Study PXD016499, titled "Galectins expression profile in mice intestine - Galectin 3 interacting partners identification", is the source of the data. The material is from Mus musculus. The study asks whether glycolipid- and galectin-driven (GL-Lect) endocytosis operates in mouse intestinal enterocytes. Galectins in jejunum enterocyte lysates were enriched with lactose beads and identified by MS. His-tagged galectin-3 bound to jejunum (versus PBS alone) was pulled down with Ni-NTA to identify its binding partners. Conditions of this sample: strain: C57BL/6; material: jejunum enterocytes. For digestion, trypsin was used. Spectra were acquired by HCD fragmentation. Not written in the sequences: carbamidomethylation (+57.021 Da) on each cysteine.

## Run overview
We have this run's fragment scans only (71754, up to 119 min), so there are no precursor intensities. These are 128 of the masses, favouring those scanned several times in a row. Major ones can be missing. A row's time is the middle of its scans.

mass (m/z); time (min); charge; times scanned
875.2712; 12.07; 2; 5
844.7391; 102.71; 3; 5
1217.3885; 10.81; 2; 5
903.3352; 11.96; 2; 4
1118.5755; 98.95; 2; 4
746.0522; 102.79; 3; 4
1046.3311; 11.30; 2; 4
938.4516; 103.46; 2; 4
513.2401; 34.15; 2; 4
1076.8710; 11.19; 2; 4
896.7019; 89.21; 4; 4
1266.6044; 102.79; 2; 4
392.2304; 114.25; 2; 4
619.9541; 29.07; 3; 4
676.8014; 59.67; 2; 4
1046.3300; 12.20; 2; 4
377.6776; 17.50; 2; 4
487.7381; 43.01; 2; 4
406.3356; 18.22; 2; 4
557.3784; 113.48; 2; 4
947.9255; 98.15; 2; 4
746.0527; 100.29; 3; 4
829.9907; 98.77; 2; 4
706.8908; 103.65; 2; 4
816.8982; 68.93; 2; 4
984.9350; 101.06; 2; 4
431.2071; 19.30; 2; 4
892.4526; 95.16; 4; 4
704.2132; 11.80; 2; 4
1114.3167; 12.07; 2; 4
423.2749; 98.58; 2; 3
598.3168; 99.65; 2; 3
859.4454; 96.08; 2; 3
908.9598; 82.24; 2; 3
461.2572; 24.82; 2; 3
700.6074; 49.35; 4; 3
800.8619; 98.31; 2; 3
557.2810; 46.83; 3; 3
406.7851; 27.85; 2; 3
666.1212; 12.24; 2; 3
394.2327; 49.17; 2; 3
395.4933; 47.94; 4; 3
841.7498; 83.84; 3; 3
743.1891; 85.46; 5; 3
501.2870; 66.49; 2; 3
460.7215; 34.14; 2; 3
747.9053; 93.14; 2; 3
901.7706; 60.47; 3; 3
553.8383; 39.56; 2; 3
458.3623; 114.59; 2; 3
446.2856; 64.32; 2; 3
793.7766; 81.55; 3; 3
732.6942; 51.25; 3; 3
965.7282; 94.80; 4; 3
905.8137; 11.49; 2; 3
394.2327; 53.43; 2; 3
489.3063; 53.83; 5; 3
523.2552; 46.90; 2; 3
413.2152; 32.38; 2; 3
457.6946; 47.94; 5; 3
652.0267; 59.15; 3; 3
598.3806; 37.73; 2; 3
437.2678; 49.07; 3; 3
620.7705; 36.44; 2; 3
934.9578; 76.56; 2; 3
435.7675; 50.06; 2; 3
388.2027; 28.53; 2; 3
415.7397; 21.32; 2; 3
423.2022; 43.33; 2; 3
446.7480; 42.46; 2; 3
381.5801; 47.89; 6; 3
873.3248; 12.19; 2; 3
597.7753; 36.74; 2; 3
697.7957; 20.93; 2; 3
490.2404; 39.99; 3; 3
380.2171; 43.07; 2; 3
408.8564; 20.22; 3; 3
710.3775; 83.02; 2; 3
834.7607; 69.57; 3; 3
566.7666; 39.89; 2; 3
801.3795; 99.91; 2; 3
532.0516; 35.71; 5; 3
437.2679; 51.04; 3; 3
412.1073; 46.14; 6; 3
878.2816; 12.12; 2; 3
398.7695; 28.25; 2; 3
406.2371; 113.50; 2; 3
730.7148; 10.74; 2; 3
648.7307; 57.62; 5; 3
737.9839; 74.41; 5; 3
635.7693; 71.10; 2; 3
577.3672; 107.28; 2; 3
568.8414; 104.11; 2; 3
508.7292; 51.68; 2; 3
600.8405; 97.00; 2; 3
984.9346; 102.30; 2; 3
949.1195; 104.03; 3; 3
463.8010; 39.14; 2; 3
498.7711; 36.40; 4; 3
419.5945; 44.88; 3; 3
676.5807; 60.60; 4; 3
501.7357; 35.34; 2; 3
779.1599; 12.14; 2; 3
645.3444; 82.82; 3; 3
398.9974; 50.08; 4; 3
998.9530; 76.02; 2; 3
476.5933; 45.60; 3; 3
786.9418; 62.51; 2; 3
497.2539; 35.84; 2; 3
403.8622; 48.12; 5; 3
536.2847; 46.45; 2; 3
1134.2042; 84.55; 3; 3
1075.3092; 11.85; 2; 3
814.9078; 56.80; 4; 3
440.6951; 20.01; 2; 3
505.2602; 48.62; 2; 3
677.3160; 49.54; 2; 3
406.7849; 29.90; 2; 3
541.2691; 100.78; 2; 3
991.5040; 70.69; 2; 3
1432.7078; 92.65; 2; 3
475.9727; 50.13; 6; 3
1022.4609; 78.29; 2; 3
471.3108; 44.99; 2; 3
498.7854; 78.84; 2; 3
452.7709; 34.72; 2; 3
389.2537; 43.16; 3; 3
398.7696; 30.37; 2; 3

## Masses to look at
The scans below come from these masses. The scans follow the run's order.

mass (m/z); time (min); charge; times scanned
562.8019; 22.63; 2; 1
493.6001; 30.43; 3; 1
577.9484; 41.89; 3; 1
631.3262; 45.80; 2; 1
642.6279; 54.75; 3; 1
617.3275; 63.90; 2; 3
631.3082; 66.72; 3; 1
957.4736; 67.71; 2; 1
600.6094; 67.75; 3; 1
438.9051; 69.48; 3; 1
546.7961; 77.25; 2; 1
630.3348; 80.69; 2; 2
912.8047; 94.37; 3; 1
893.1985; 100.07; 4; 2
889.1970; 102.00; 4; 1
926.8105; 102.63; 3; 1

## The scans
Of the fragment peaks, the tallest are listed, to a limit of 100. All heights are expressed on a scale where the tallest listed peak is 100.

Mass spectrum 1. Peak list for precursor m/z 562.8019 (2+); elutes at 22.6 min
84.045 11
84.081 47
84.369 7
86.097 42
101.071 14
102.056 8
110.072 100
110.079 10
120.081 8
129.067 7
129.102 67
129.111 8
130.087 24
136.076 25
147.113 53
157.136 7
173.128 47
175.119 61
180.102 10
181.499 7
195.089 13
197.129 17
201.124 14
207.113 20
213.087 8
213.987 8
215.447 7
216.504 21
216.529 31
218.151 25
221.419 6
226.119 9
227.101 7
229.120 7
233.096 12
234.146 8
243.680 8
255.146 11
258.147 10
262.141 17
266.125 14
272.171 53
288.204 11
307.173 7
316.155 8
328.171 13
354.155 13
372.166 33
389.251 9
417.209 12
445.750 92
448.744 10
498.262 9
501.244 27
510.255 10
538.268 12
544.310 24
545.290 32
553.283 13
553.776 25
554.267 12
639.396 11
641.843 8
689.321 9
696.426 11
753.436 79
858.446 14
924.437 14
Peak annotations: immonium L/I = 86.097, immonium H = 110.072, immonium Y = 136.076, y1 = 175.119, a2 = 207.113, y2 = 288.204, b3-H2O = 354.155, b3 = 372.166, y3 = 389.251, y8^2 = 445.750, y5 = 639.396, y6 = 696.426, y7 = 753.436
Peptide call: AYHGGHLTIR - very strong, 99%

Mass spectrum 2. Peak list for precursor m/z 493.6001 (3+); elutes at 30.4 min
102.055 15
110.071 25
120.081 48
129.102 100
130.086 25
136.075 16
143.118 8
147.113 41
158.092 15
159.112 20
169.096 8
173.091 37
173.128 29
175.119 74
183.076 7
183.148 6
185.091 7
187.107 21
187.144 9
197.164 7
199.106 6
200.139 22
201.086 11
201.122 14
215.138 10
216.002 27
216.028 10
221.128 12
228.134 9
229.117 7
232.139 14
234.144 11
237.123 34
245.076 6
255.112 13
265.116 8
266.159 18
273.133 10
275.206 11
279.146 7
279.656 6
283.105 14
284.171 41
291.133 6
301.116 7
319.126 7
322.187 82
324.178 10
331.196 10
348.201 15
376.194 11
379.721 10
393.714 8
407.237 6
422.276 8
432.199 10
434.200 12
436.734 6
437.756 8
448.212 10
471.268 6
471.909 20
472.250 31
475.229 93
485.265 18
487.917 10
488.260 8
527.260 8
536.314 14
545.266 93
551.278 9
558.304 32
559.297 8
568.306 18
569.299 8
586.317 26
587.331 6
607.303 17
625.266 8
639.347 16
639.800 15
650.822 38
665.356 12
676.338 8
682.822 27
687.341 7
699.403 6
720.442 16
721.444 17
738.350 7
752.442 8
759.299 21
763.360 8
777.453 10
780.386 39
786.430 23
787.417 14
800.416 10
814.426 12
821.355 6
Peak annotations: immonium E = 102.055, immonium F = 120.081, y1-H2O = 129.102, y1-NH3 = 130.086, y1 = 147.113, y2 = 275.206, y5-H2O^2 = 324.178, y3 = 422.276, b4 = 485.265, precursor-NH3^3 = 487.917, y4 = 536.314, b5-H2O = 568.306, b5-NH3 = 569.299, b5 = 586.317, y5 = 665.356, b6 = 699.403, y6-NH3 = 763.360, y6 = 780.386, a7 = 786.430, b7 = 814.426
Peptide call: KLNETLDENFKK - very strong, 99%

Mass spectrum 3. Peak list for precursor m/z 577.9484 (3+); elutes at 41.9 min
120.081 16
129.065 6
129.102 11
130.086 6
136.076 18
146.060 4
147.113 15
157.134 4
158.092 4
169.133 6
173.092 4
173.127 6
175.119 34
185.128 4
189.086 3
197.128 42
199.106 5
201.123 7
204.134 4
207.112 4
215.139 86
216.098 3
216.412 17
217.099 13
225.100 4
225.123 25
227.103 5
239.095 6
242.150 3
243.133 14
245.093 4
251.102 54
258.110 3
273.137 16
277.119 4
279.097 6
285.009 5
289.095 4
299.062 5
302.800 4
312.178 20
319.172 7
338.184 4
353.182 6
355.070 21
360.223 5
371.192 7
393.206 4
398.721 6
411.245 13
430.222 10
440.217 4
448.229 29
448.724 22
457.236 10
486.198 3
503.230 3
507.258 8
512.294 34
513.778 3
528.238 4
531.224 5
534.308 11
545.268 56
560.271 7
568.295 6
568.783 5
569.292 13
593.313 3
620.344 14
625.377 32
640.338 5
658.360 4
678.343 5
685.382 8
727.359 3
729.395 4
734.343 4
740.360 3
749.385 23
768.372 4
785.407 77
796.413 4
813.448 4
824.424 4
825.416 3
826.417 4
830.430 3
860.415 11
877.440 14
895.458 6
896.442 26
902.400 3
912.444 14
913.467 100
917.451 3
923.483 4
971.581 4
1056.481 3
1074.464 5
Peak annotations: immonium F = 120.081, y1-NH3 = 158.092, y1 = 175.119, a2 = 207.112, y4-NH3^2 = 216.098, b2-H2O = 217.099, y5^2 = 273.137, y3 = 319.172, y10-NH3^2 = 507.258, y5-NH3 = 528.238, y5 = 545.268, y6-H2O = 640.338, y6 = 658.360, y7 = 729.395, y14-H2O^2 = 740.360, y8 = 830.430, b8 = 902.400, y9 = 917.451, b10-H2O = 1056.481, b10 = 1074.464
Peptide call: FSESHNLSTALPEGSR - strong, 90%
Apparently also in the isolation window: DYQELM(ox)NVK (2+, m/z 578.27): y1 = 147.113, b2 = 279.097, y3 = 360.223, y5 = 620.344, y6 = 749.385, y7 = 877.440

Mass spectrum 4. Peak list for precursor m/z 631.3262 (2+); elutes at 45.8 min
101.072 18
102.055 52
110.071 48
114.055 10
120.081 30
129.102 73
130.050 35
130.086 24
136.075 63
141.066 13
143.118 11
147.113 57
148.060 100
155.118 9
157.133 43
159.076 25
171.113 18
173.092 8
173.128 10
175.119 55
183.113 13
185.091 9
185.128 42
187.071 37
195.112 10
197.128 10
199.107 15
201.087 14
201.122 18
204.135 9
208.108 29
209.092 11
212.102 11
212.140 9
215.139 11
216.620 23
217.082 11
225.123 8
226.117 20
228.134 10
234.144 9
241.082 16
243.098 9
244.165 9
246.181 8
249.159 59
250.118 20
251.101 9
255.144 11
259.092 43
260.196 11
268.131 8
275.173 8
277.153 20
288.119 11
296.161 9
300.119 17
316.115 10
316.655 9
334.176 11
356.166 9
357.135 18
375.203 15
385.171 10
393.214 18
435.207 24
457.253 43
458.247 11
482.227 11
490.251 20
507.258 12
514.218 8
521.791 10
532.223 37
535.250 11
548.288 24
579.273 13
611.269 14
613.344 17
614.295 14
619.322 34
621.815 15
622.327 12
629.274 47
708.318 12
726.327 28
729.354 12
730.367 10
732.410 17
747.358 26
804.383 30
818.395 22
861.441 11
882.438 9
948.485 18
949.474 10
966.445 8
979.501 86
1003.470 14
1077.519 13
Peak annotations: immonium Q = 101.072, immonium E = 102.055, y1-H2O = 129.102, y1-NH3 = 130.086, y1 = 147.113, a2 = 157.133, b2 = 185.128, y2 = 275.173, b3-H2O = 296.161, y3 = 435.207, y4 = 548.288, y5 = 619.322, precursor-H2O^2 = 622.327, y6 = 732.410, y7 = 861.441, y8 = 948.485, y9 = 1077.519
Peptide call: LAESEIALCQK - very strong, 99%

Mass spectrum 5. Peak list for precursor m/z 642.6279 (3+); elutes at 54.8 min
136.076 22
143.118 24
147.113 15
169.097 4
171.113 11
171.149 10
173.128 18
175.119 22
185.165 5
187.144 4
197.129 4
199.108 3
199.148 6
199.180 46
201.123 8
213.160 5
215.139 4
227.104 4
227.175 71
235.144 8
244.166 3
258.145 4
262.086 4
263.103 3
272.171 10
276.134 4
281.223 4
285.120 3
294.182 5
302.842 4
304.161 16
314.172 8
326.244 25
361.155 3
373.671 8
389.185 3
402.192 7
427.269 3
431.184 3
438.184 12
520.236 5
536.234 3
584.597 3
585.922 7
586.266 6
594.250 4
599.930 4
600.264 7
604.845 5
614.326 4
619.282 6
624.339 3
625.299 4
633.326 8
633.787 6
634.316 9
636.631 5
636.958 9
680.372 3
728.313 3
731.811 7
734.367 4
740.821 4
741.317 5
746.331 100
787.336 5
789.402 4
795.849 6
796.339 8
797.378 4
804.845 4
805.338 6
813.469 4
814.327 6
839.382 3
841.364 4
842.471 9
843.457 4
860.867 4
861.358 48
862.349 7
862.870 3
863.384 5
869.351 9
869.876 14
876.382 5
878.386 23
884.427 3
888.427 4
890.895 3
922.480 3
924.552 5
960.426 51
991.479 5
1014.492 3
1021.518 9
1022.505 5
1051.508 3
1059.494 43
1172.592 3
Peak annotations: immonium Y = 136.076, a2 = 143.118, y1 = 147.113, b2 = 171.113, y13^3 = 585.922, precursor-H2O^3 = 636.631, precursor-NH3^3 = 636.958, y5 = 680.372, y11-H2O^2 = 731.811, y11^2 = 740.821, y11^2 M+1 = 741.317, y12-H2O^2 = 795.849, y12-NH3^2 = 796.339, y12^2 = 804.845, y13-NH3^2 = 869.876, y13^2 = 878.386, y7 = 922.480, y8 = 1051.508
Peptide call: AVFQYIDENQDRYVK plus a calcium ion in place of two protons (+37.947 Da), site not determined - weak, 40%

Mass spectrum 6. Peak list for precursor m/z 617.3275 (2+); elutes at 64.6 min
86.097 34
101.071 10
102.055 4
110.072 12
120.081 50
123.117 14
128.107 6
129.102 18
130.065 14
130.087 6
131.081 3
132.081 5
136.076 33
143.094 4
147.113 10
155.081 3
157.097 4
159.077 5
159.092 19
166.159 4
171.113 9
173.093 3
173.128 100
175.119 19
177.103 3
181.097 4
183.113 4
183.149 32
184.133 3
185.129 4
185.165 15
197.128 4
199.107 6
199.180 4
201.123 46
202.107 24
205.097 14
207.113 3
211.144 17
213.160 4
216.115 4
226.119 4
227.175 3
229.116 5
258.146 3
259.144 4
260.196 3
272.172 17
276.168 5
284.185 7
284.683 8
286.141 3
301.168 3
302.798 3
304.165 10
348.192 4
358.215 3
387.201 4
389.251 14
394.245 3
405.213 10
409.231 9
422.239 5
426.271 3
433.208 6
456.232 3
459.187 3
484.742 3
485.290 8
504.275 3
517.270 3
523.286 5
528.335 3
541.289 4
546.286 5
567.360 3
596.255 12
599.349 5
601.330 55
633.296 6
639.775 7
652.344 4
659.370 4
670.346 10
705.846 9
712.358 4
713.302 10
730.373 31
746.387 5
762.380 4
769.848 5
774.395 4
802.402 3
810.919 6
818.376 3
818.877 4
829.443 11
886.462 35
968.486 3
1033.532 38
Peak annotations: immonium L/I = 86.097, immonium E = 102.055, immonium F = 120.081, internal GV-CO = 129.102, internal GV = 157.097, a2 = 173.128, y1 = 175.119, internal FG-CO = 177.103, b2-H2O = 183.113, b2 = 201.123, internal FG = 205.097, internal VE = 229.116, y2-NH3 = 259.144, y2 = 276.168, internal GVE = 286.141, y5^2 = 301.168, internal VFG = 304.165, b3 = 348.192, b4-H2O = 387.201, y3 = 389.251, b4 = 405.213, internal FGVE = 433.208, y9^2 = 517.270, y5 = 601.330, b7 = 730.373, y7 = 829.443, y8 = 886.462, y9 = 1033.532
Peptide call: TVFGVEPDLTR - very strong, 99%

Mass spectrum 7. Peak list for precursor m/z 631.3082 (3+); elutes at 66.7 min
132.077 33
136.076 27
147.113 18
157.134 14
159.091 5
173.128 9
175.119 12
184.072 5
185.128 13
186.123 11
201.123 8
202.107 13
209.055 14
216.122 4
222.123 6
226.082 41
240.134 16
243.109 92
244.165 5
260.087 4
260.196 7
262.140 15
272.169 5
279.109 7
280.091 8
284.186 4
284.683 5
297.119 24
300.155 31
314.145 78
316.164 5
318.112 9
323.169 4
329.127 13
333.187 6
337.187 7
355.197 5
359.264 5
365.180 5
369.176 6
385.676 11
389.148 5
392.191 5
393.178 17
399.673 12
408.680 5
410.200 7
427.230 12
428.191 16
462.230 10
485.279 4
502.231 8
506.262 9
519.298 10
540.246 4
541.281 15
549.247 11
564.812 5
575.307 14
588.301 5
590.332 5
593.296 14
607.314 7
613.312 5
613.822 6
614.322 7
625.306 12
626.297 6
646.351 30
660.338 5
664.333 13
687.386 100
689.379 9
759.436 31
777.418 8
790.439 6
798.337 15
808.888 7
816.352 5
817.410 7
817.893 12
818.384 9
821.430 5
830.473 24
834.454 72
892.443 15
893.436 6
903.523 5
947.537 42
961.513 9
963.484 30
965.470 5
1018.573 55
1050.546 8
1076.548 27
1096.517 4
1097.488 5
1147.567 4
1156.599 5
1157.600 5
Peak annotations: immonium Y = 136.076, y1 = 147.113, b2-H2O = 240.134, y2 = 262.140, internal LAD = 300.155, b3-H2O = 369.176, y3 = 393.178, b6-H2O^2 = 399.673, b6^2 = 408.680, y4 = 506.262, b9-H2O^2 = 549.247, y5 = 593.296, y11^2 = 607.314, precursor-H2O^3 = 625.306, y6 = 664.333, y7 = 777.418, b6-H2O = 798.337, y14-H2O^2 = 808.888, b6 = 816.352, y14^2 = 817.893, y8 = 892.443, y9 = 963.484, b9-H2O = 1097.488
Peptide call: EKEEYHLADLASLMDK - very strong, 99%

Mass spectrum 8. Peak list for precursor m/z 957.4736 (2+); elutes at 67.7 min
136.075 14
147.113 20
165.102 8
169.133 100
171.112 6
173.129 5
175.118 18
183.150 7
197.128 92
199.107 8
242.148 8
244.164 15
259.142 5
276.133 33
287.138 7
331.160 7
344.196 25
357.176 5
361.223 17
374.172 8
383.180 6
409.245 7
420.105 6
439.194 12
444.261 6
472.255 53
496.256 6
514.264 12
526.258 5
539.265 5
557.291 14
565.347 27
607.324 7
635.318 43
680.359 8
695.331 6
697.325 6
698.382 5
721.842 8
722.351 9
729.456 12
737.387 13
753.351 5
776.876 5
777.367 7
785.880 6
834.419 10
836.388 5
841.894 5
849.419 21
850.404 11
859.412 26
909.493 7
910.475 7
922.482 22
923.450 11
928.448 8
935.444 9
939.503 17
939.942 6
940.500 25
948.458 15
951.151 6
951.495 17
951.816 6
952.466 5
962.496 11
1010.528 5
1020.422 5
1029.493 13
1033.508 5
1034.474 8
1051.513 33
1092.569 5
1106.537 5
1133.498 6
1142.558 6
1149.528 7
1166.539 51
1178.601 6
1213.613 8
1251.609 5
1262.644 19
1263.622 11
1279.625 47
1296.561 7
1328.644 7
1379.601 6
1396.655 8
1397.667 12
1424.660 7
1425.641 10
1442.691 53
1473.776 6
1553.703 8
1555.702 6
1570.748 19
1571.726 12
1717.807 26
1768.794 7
Peak annotations: immonium Y = 136.075, y1 = 147.113, a2 = 169.133, b2 = 197.128, internal FQ = 276.133, b3 = 344.196, y3 = 409.245, internal FQY = 439.194, a4 = 444.261, b4 = 472.255, y8^2 = 526.258, y4 = 565.347, a5 = 607.324, b5 = 635.318, y11^2 = 721.842, b12^2 = 753.351, y12-H2O^2 = 776.876, y12-NH3^2 = 777.367, y12^2 = 785.880, y13-H2O^2 = 850.404, y13^2 = 859.412, y7 = 922.482, precursor-H2O^2 = 948.458, y8-H2O = 1033.508, y8-NH3 = 1034.474, y8 = 1051.513, y9-NH3 = 1149.528, y9 = 1166.539, y10 = 1279.625, y11-H2O = 1424.660, y11 = 1442.691, y12-NH3 = 1553.703, y12 = 1570.748, y13 = 1717.807
Peptide call: (+26)-AVFQYIDENQDRYVK - strong, 90%

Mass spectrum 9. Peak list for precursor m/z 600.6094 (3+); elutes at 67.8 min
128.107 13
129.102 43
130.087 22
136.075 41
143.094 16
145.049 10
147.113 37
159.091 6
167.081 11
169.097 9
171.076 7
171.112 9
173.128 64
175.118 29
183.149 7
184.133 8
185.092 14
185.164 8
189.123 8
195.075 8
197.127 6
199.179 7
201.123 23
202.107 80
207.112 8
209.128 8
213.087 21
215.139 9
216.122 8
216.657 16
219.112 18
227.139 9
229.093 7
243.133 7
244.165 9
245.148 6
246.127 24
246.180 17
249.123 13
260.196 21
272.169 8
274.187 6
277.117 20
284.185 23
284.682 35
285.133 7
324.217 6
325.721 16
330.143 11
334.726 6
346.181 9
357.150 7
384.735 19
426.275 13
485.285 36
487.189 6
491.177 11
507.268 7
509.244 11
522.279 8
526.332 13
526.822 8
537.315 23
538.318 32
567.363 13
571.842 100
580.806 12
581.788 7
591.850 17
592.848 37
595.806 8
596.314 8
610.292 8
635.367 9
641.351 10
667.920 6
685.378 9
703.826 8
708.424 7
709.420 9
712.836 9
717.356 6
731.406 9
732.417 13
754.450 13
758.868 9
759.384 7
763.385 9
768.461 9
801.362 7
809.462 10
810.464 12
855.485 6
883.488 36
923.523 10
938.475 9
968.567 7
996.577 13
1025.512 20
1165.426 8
Peak annotations: y1-H2O = 129.102, y1-NH3 = 130.087, immonium Y = 136.075, y1 = 147.113, a2 = 185.092, b2-H2O = 195.075, b2 = 213.087, y2 = 246.180, b4 = 491.177, y10^2 = 581.788, y5 = 635.367, y12-H2O^2 = 703.826, y12^2 = 712.836, y8 = 938.475, y9 = 1025.512
Peptide call: (+26)-EGYDFHSSSEFEIVK - moderate, 75%

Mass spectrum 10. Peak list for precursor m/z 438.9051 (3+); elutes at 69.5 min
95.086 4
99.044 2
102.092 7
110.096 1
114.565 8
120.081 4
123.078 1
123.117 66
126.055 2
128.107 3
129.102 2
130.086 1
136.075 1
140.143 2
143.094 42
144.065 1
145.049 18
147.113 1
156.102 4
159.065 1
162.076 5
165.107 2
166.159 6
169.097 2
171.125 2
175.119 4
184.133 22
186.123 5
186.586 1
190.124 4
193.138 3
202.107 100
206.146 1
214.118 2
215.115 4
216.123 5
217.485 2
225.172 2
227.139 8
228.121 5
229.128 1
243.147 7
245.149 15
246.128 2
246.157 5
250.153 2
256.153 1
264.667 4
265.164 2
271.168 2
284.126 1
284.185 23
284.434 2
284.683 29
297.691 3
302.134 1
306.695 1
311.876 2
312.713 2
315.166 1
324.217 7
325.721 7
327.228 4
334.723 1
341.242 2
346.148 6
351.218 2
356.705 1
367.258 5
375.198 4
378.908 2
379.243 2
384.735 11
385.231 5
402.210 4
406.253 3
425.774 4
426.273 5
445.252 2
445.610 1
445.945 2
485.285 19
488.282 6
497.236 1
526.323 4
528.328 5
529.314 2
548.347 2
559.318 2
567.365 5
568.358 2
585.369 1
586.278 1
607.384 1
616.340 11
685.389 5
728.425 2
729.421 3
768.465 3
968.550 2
Peak annotations: y1 = 175.119, a2 = 186.123, b2 = 214.118, y2-NH3 = 229.128, y2 = 246.157, y7-NH3^2 = 356.705, y3 = 375.198, y4 = 488.282, b5-H2O = 497.236, y5 = 559.318, b6 = 586.278, y6 = 616.340, y7 = 729.421
Peptide call: NVATEALGALEAR - strong, 90%

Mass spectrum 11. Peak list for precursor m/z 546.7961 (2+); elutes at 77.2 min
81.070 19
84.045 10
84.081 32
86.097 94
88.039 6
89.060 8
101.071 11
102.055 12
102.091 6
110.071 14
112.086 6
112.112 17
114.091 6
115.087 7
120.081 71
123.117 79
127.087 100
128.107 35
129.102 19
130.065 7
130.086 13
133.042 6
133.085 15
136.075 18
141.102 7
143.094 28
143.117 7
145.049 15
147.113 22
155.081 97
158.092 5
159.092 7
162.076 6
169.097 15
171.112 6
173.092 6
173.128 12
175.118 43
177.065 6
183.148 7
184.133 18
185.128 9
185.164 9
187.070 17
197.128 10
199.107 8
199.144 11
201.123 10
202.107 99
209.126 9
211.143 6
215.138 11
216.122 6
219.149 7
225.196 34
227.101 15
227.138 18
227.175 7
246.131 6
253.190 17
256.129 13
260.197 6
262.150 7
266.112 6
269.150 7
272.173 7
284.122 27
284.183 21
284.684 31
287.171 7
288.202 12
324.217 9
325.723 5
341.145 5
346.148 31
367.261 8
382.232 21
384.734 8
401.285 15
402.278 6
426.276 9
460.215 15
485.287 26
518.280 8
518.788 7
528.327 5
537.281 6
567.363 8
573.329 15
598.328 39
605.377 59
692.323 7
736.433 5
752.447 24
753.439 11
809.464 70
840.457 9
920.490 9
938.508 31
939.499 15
Peak annotations: immonium E-H2O = 84.045, immonium L/I = 86.097, immonium E = 102.055, immonium R-NH3 = 112.086, immonium F = 120.081, a2 = 127.087, b2 = 155.081, y1-NH3 = 158.092, y1 = 175.118, a3 = 256.129, b3-H2O = 266.112, b3 = 284.122, y2 = 288.202, b4 = 341.145, y3 = 401.285, y9^2 = 518.280, y5 = 605.377, y6 = 752.447, y7 = 809.464, y8-H2O = 920.490, y8 = 938.508
Peptide call: GPEGFGFLLR - very strong, 99%

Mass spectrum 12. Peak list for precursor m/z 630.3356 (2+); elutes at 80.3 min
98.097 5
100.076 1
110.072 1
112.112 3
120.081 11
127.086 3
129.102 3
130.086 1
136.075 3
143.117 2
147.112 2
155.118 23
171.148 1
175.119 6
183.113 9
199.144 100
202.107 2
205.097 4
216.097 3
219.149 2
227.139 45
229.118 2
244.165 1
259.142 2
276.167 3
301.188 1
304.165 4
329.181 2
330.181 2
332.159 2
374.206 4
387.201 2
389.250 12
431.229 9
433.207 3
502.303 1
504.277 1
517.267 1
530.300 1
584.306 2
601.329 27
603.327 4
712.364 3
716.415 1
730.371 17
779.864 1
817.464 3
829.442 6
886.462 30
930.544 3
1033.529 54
Against scan 6, this peptide measures about 26.02 Da heavier. The peaks in common include scan 6's y1, y2, y3, y5, y7, y8, y9 and y9^2. Shifted by that mass: that scan's b2 to 227.139, b3 to 374.206, b4 to 431.229.
Peak annotations: a1 = 100.076, immonium F = 120.081, y1 = 175.119, a2 = 199.144, internal FG = 205.097, b2 = 227.139, internal VE = 229.118, y2-NH3 = 259.142, y2 = 276.167, internal VFG = 304.165, b3 = 374.206, y3 = 389.250, b4 = 431.229, internal FGVE = 433.207, a5 = 502.303, y4 = 504.277, y9^2 = 517.267, b5 = 530.300, y5-NH3 = 584.306, y5 = 601.329, y6-H2O = 712.364, y6 = 730.371, y7 = 829.442, y8 = 886.462, y9 = 1033.529
Peptide call: (+26)-TVFGVEPDLTR - moderate, 80%

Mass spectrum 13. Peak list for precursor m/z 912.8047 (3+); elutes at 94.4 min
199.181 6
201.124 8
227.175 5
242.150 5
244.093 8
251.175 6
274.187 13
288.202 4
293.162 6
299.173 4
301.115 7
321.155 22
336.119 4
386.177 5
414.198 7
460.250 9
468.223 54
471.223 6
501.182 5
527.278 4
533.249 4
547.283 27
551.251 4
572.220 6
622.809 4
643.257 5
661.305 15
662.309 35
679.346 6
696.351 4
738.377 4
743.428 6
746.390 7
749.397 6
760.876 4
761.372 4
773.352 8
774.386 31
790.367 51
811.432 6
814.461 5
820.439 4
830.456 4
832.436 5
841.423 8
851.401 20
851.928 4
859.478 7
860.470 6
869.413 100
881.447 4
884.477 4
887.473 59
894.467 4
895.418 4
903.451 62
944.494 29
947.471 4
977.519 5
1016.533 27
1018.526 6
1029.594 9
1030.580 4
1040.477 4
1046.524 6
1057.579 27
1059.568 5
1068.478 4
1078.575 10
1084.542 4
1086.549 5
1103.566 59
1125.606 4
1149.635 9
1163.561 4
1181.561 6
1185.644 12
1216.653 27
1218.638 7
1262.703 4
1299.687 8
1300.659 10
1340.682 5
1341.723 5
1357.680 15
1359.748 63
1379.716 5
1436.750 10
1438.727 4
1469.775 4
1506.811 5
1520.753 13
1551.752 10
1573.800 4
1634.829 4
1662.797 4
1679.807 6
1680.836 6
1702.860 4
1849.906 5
Peak annotations: internal LI-CO = 199.181, internal LS = 201.124, internal LI = 227.175, internal QL = 242.150, internal QD = 244.093, y2 = 274.187, internal GIQ = 299.173, internal QDG = 301.115, internal DGY = 336.119, b3 = 386.177, internal GIQD = 414.198, y4 = 460.250, b4 = 533.249, y5 = 547.283, b5 = 661.305, y6 = 662.309, b12^2 = 679.346, a6 = 746.390, b13^2 = 760.876, b13^2 M+1 = 761.372, b6 = 774.386, y7 = 790.367, b15-H2O^2 = 851.928, a7 = 859.478, b7 = 887.473, y8 = 903.451, b8 = 944.494, y9 = 1016.533, b9 = 1057.579, y10-NH3 = 1086.549, y10 = 1103.566, b10 = 1185.644, y11 = 1216.653, b11 = 1300.659, b12 = 1357.680, y12 = 1379.716, y13 = 1436.750, b13 = 1520.753, y14 = 1551.752, y15-NH3 = 1662.797, y15 = 1679.807, b15-H2O = 1702.860, y17 = 1849.906
Peptide call: RNDFQLIGIQDGYLSLLQDSGEVR - very strong, 99%

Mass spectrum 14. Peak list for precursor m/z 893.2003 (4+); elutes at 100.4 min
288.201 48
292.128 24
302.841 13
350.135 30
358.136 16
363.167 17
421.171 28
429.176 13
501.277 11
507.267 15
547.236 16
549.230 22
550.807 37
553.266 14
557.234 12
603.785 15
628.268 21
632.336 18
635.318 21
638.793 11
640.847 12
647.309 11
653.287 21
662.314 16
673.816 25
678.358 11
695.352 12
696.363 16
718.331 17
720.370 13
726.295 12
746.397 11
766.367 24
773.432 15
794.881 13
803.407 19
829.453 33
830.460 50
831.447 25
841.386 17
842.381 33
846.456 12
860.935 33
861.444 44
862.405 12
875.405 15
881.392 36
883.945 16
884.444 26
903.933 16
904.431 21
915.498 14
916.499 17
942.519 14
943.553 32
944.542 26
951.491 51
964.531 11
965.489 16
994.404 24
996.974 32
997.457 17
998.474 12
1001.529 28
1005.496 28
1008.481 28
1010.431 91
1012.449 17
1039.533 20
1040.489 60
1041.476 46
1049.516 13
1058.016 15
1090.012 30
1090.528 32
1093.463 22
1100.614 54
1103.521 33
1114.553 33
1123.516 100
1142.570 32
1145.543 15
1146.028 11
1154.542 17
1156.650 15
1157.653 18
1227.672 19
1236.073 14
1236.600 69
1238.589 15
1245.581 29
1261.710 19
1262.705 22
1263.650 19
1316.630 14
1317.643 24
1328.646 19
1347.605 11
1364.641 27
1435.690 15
Peak annotations: y2 = 288.201, internal SGEF = 421.171, b9^2 = 501.277, b10^2 = 550.807, b11^2 = 632.336, y6 = 678.358, b12^2 = 696.363, b6 = 720.370, y14^2 = 794.881, y16^2 = 903.933, y16^2 M+1 = 904.431, y18^2 = 996.974, b9 = 1001.529, y10 = 1005.496, y19-CH4SO^2 = 1008.481, y19^2 = 1040.489, y20-CH4SO^2 = 1058.016, y20^2 = 1090.012, b10 = 1100.614, y11 = 1142.570, y21-NH3^2 = 1145.543, b11 = 1263.650, y12 = 1328.646
Peptide call: DKHPELPLAVYQVSGEFAM(ox)LWHGAQAGAFDLR - strong, 90%
Apparently also in the isolation window: HGEEVTPEDVLSAAMYPDVFAQFK (3+, m/z 894.09): b6 = 653.287, y8 = 951.491, b9 = 994.404, y9 = 1114.553, y11 = 1316.630

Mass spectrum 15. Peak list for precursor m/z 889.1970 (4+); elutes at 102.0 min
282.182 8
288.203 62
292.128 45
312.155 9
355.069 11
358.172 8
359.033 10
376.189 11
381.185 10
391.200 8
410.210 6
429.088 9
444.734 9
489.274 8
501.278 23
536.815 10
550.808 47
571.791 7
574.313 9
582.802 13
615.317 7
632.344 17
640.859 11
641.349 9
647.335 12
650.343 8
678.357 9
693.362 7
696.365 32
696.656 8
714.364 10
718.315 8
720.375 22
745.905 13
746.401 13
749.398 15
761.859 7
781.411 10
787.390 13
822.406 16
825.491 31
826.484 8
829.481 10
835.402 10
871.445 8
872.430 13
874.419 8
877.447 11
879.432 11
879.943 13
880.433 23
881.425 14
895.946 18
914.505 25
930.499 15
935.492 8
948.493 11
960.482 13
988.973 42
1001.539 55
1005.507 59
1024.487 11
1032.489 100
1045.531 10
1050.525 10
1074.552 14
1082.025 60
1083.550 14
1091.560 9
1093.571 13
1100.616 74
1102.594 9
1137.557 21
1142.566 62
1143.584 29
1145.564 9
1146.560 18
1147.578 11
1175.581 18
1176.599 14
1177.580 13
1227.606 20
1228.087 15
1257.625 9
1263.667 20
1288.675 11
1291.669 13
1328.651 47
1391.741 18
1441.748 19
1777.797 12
Relative to scan 14, this peptide measures about 16.01 Da lighter. Recurring here: scan 14's b11, b11^2, b12^2, y2, y6, y10, y11 and y12. Moved by the same mass, divided by the ion's charge: scan 14's y16^2 to 895.946, y18^2 to 988.973, y19^2 to 1032.489, y20^2 to 1082.025.
Peak annotations: internal PLA = 282.182, y2 = 288.203, internal YQ = 292.128, internal FDL = 376.189, b3 = 381.185, internal VYQ = 391.200, b9^2 = 501.278, b10^2 = 550.808, y11^2 = 571.791, b11^2 = 632.344, y6 = 678.357, b12^2 = 696.365, b6 = 720.375, b13^2 = 745.905, b13^2 M+1 = 746.401, y7 = 749.398, y15^2 = 822.406, y8 = 877.447, y16^2 = 895.946, b8 = 930.499, y9 = 948.493, y17^2 = 960.482, y18^2 = 988.973, b9 = 1001.539, y10 = 1005.507, y19^2 = 1032.489, y20^2 = 1082.025, b10 = 1100.616, y21-NH3^2 = 1137.557, y11 = 1142.566, y22^2 = 1227.606, b11 = 1263.667, y12 = 1328.651, b12 = 1391.741, y13 = 1441.748
Peptide call: DKHPELPLAVYQVSGEFAMLWHGAQAGAFDLR - very strong, 99%

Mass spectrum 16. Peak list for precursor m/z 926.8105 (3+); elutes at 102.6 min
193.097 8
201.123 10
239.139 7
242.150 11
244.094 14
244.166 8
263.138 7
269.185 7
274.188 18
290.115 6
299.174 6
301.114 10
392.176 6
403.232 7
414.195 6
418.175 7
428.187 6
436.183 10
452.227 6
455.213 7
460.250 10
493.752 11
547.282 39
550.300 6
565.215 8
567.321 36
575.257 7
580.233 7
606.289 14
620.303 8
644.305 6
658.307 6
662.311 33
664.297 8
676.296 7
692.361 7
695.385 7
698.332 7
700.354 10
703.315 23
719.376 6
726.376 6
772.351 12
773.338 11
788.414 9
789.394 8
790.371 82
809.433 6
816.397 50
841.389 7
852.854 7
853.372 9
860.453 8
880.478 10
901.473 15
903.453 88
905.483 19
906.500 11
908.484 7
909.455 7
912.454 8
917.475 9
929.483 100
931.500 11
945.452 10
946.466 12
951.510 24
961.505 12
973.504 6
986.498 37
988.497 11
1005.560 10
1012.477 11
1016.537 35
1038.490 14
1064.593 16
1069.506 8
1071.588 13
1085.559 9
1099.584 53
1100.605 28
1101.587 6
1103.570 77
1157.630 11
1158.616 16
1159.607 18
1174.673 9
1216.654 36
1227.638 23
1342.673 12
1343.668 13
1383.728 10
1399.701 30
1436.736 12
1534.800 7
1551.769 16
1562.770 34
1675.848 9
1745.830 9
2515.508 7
Peak annotations: internal LS = 201.123, internal QL = 242.150, internal QD = 244.094, y2 = 274.188, internal GIQ = 299.174, internal QDG = 301.114, y3 = 403.232, b3 = 428.187, y8^2 = 452.227, y4 = 460.250, b8^2 = 493.752, y5 = 547.282, b9^2 = 550.300, b4 = 575.257, y6-H2O = 644.305, y6 = 662.311, b12^2 = 700.354, b5 = 703.315, y7-H2O = 772.351, y7-NH3 = 773.338, y7 = 790.371, b6 = 816.397, y8 = 903.453, b7-NH3 = 912.454, b7 = 929.483, y18-NH3^2 = 973.504, b8 = 986.498, y9 = 1016.537, a9 = 1071.588, y10-H2O = 1085.559, b9 = 1099.584, y10 = 1103.570, y11 = 1216.654, b10 = 1227.638, b11 = 1342.673, b11 M+1 = 1343.668, b12 = 1399.701, y13 = 1436.736, y14 = 1551.769, b13 = 1562.770, b14 = 1675.848, b15-NH3 = 1745.830
Peptide call: (ac)-RNDFQLIGIQDGYLSLLQDSGEVR - very weak, 35%

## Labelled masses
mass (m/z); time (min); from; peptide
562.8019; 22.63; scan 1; AYHGGHLTIR
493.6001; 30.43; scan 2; KLNETLDENFKK
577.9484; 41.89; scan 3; FSESHNLSTALPEGSR
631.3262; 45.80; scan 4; LAESEIALCQK
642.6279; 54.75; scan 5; AVFQYIDENQDRYVK plus a calcium ion in place of two protons (+37.947 Da), site not determined (only a guess)
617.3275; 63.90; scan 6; TVFGVEPDLTR
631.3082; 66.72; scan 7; EKEEYHLADLASLMDK
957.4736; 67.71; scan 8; (+26)-AVFQYIDENQDRYVK
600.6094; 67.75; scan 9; (+26)-EGYDFHSSSEFEIVK (uncertain)
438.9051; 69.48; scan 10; NVATEALGALEAR
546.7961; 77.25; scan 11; GPEGFGFLLR
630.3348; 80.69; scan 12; (+26)-TVFGVEPDLTR (uncertain)
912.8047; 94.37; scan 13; RNDFQLIGIQDGYLSLLQDSGEVR
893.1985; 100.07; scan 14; DKHPELPLAVYQVSGEFAM(ox)LWHGAQAGAFDLR
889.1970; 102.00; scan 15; DKHPELPLAVYQVSGEFAMLWHGAQAGAFDLR
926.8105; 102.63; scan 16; (ac)-RNDFQLIGIQDGYLSLLQDSGEVR (only a guess)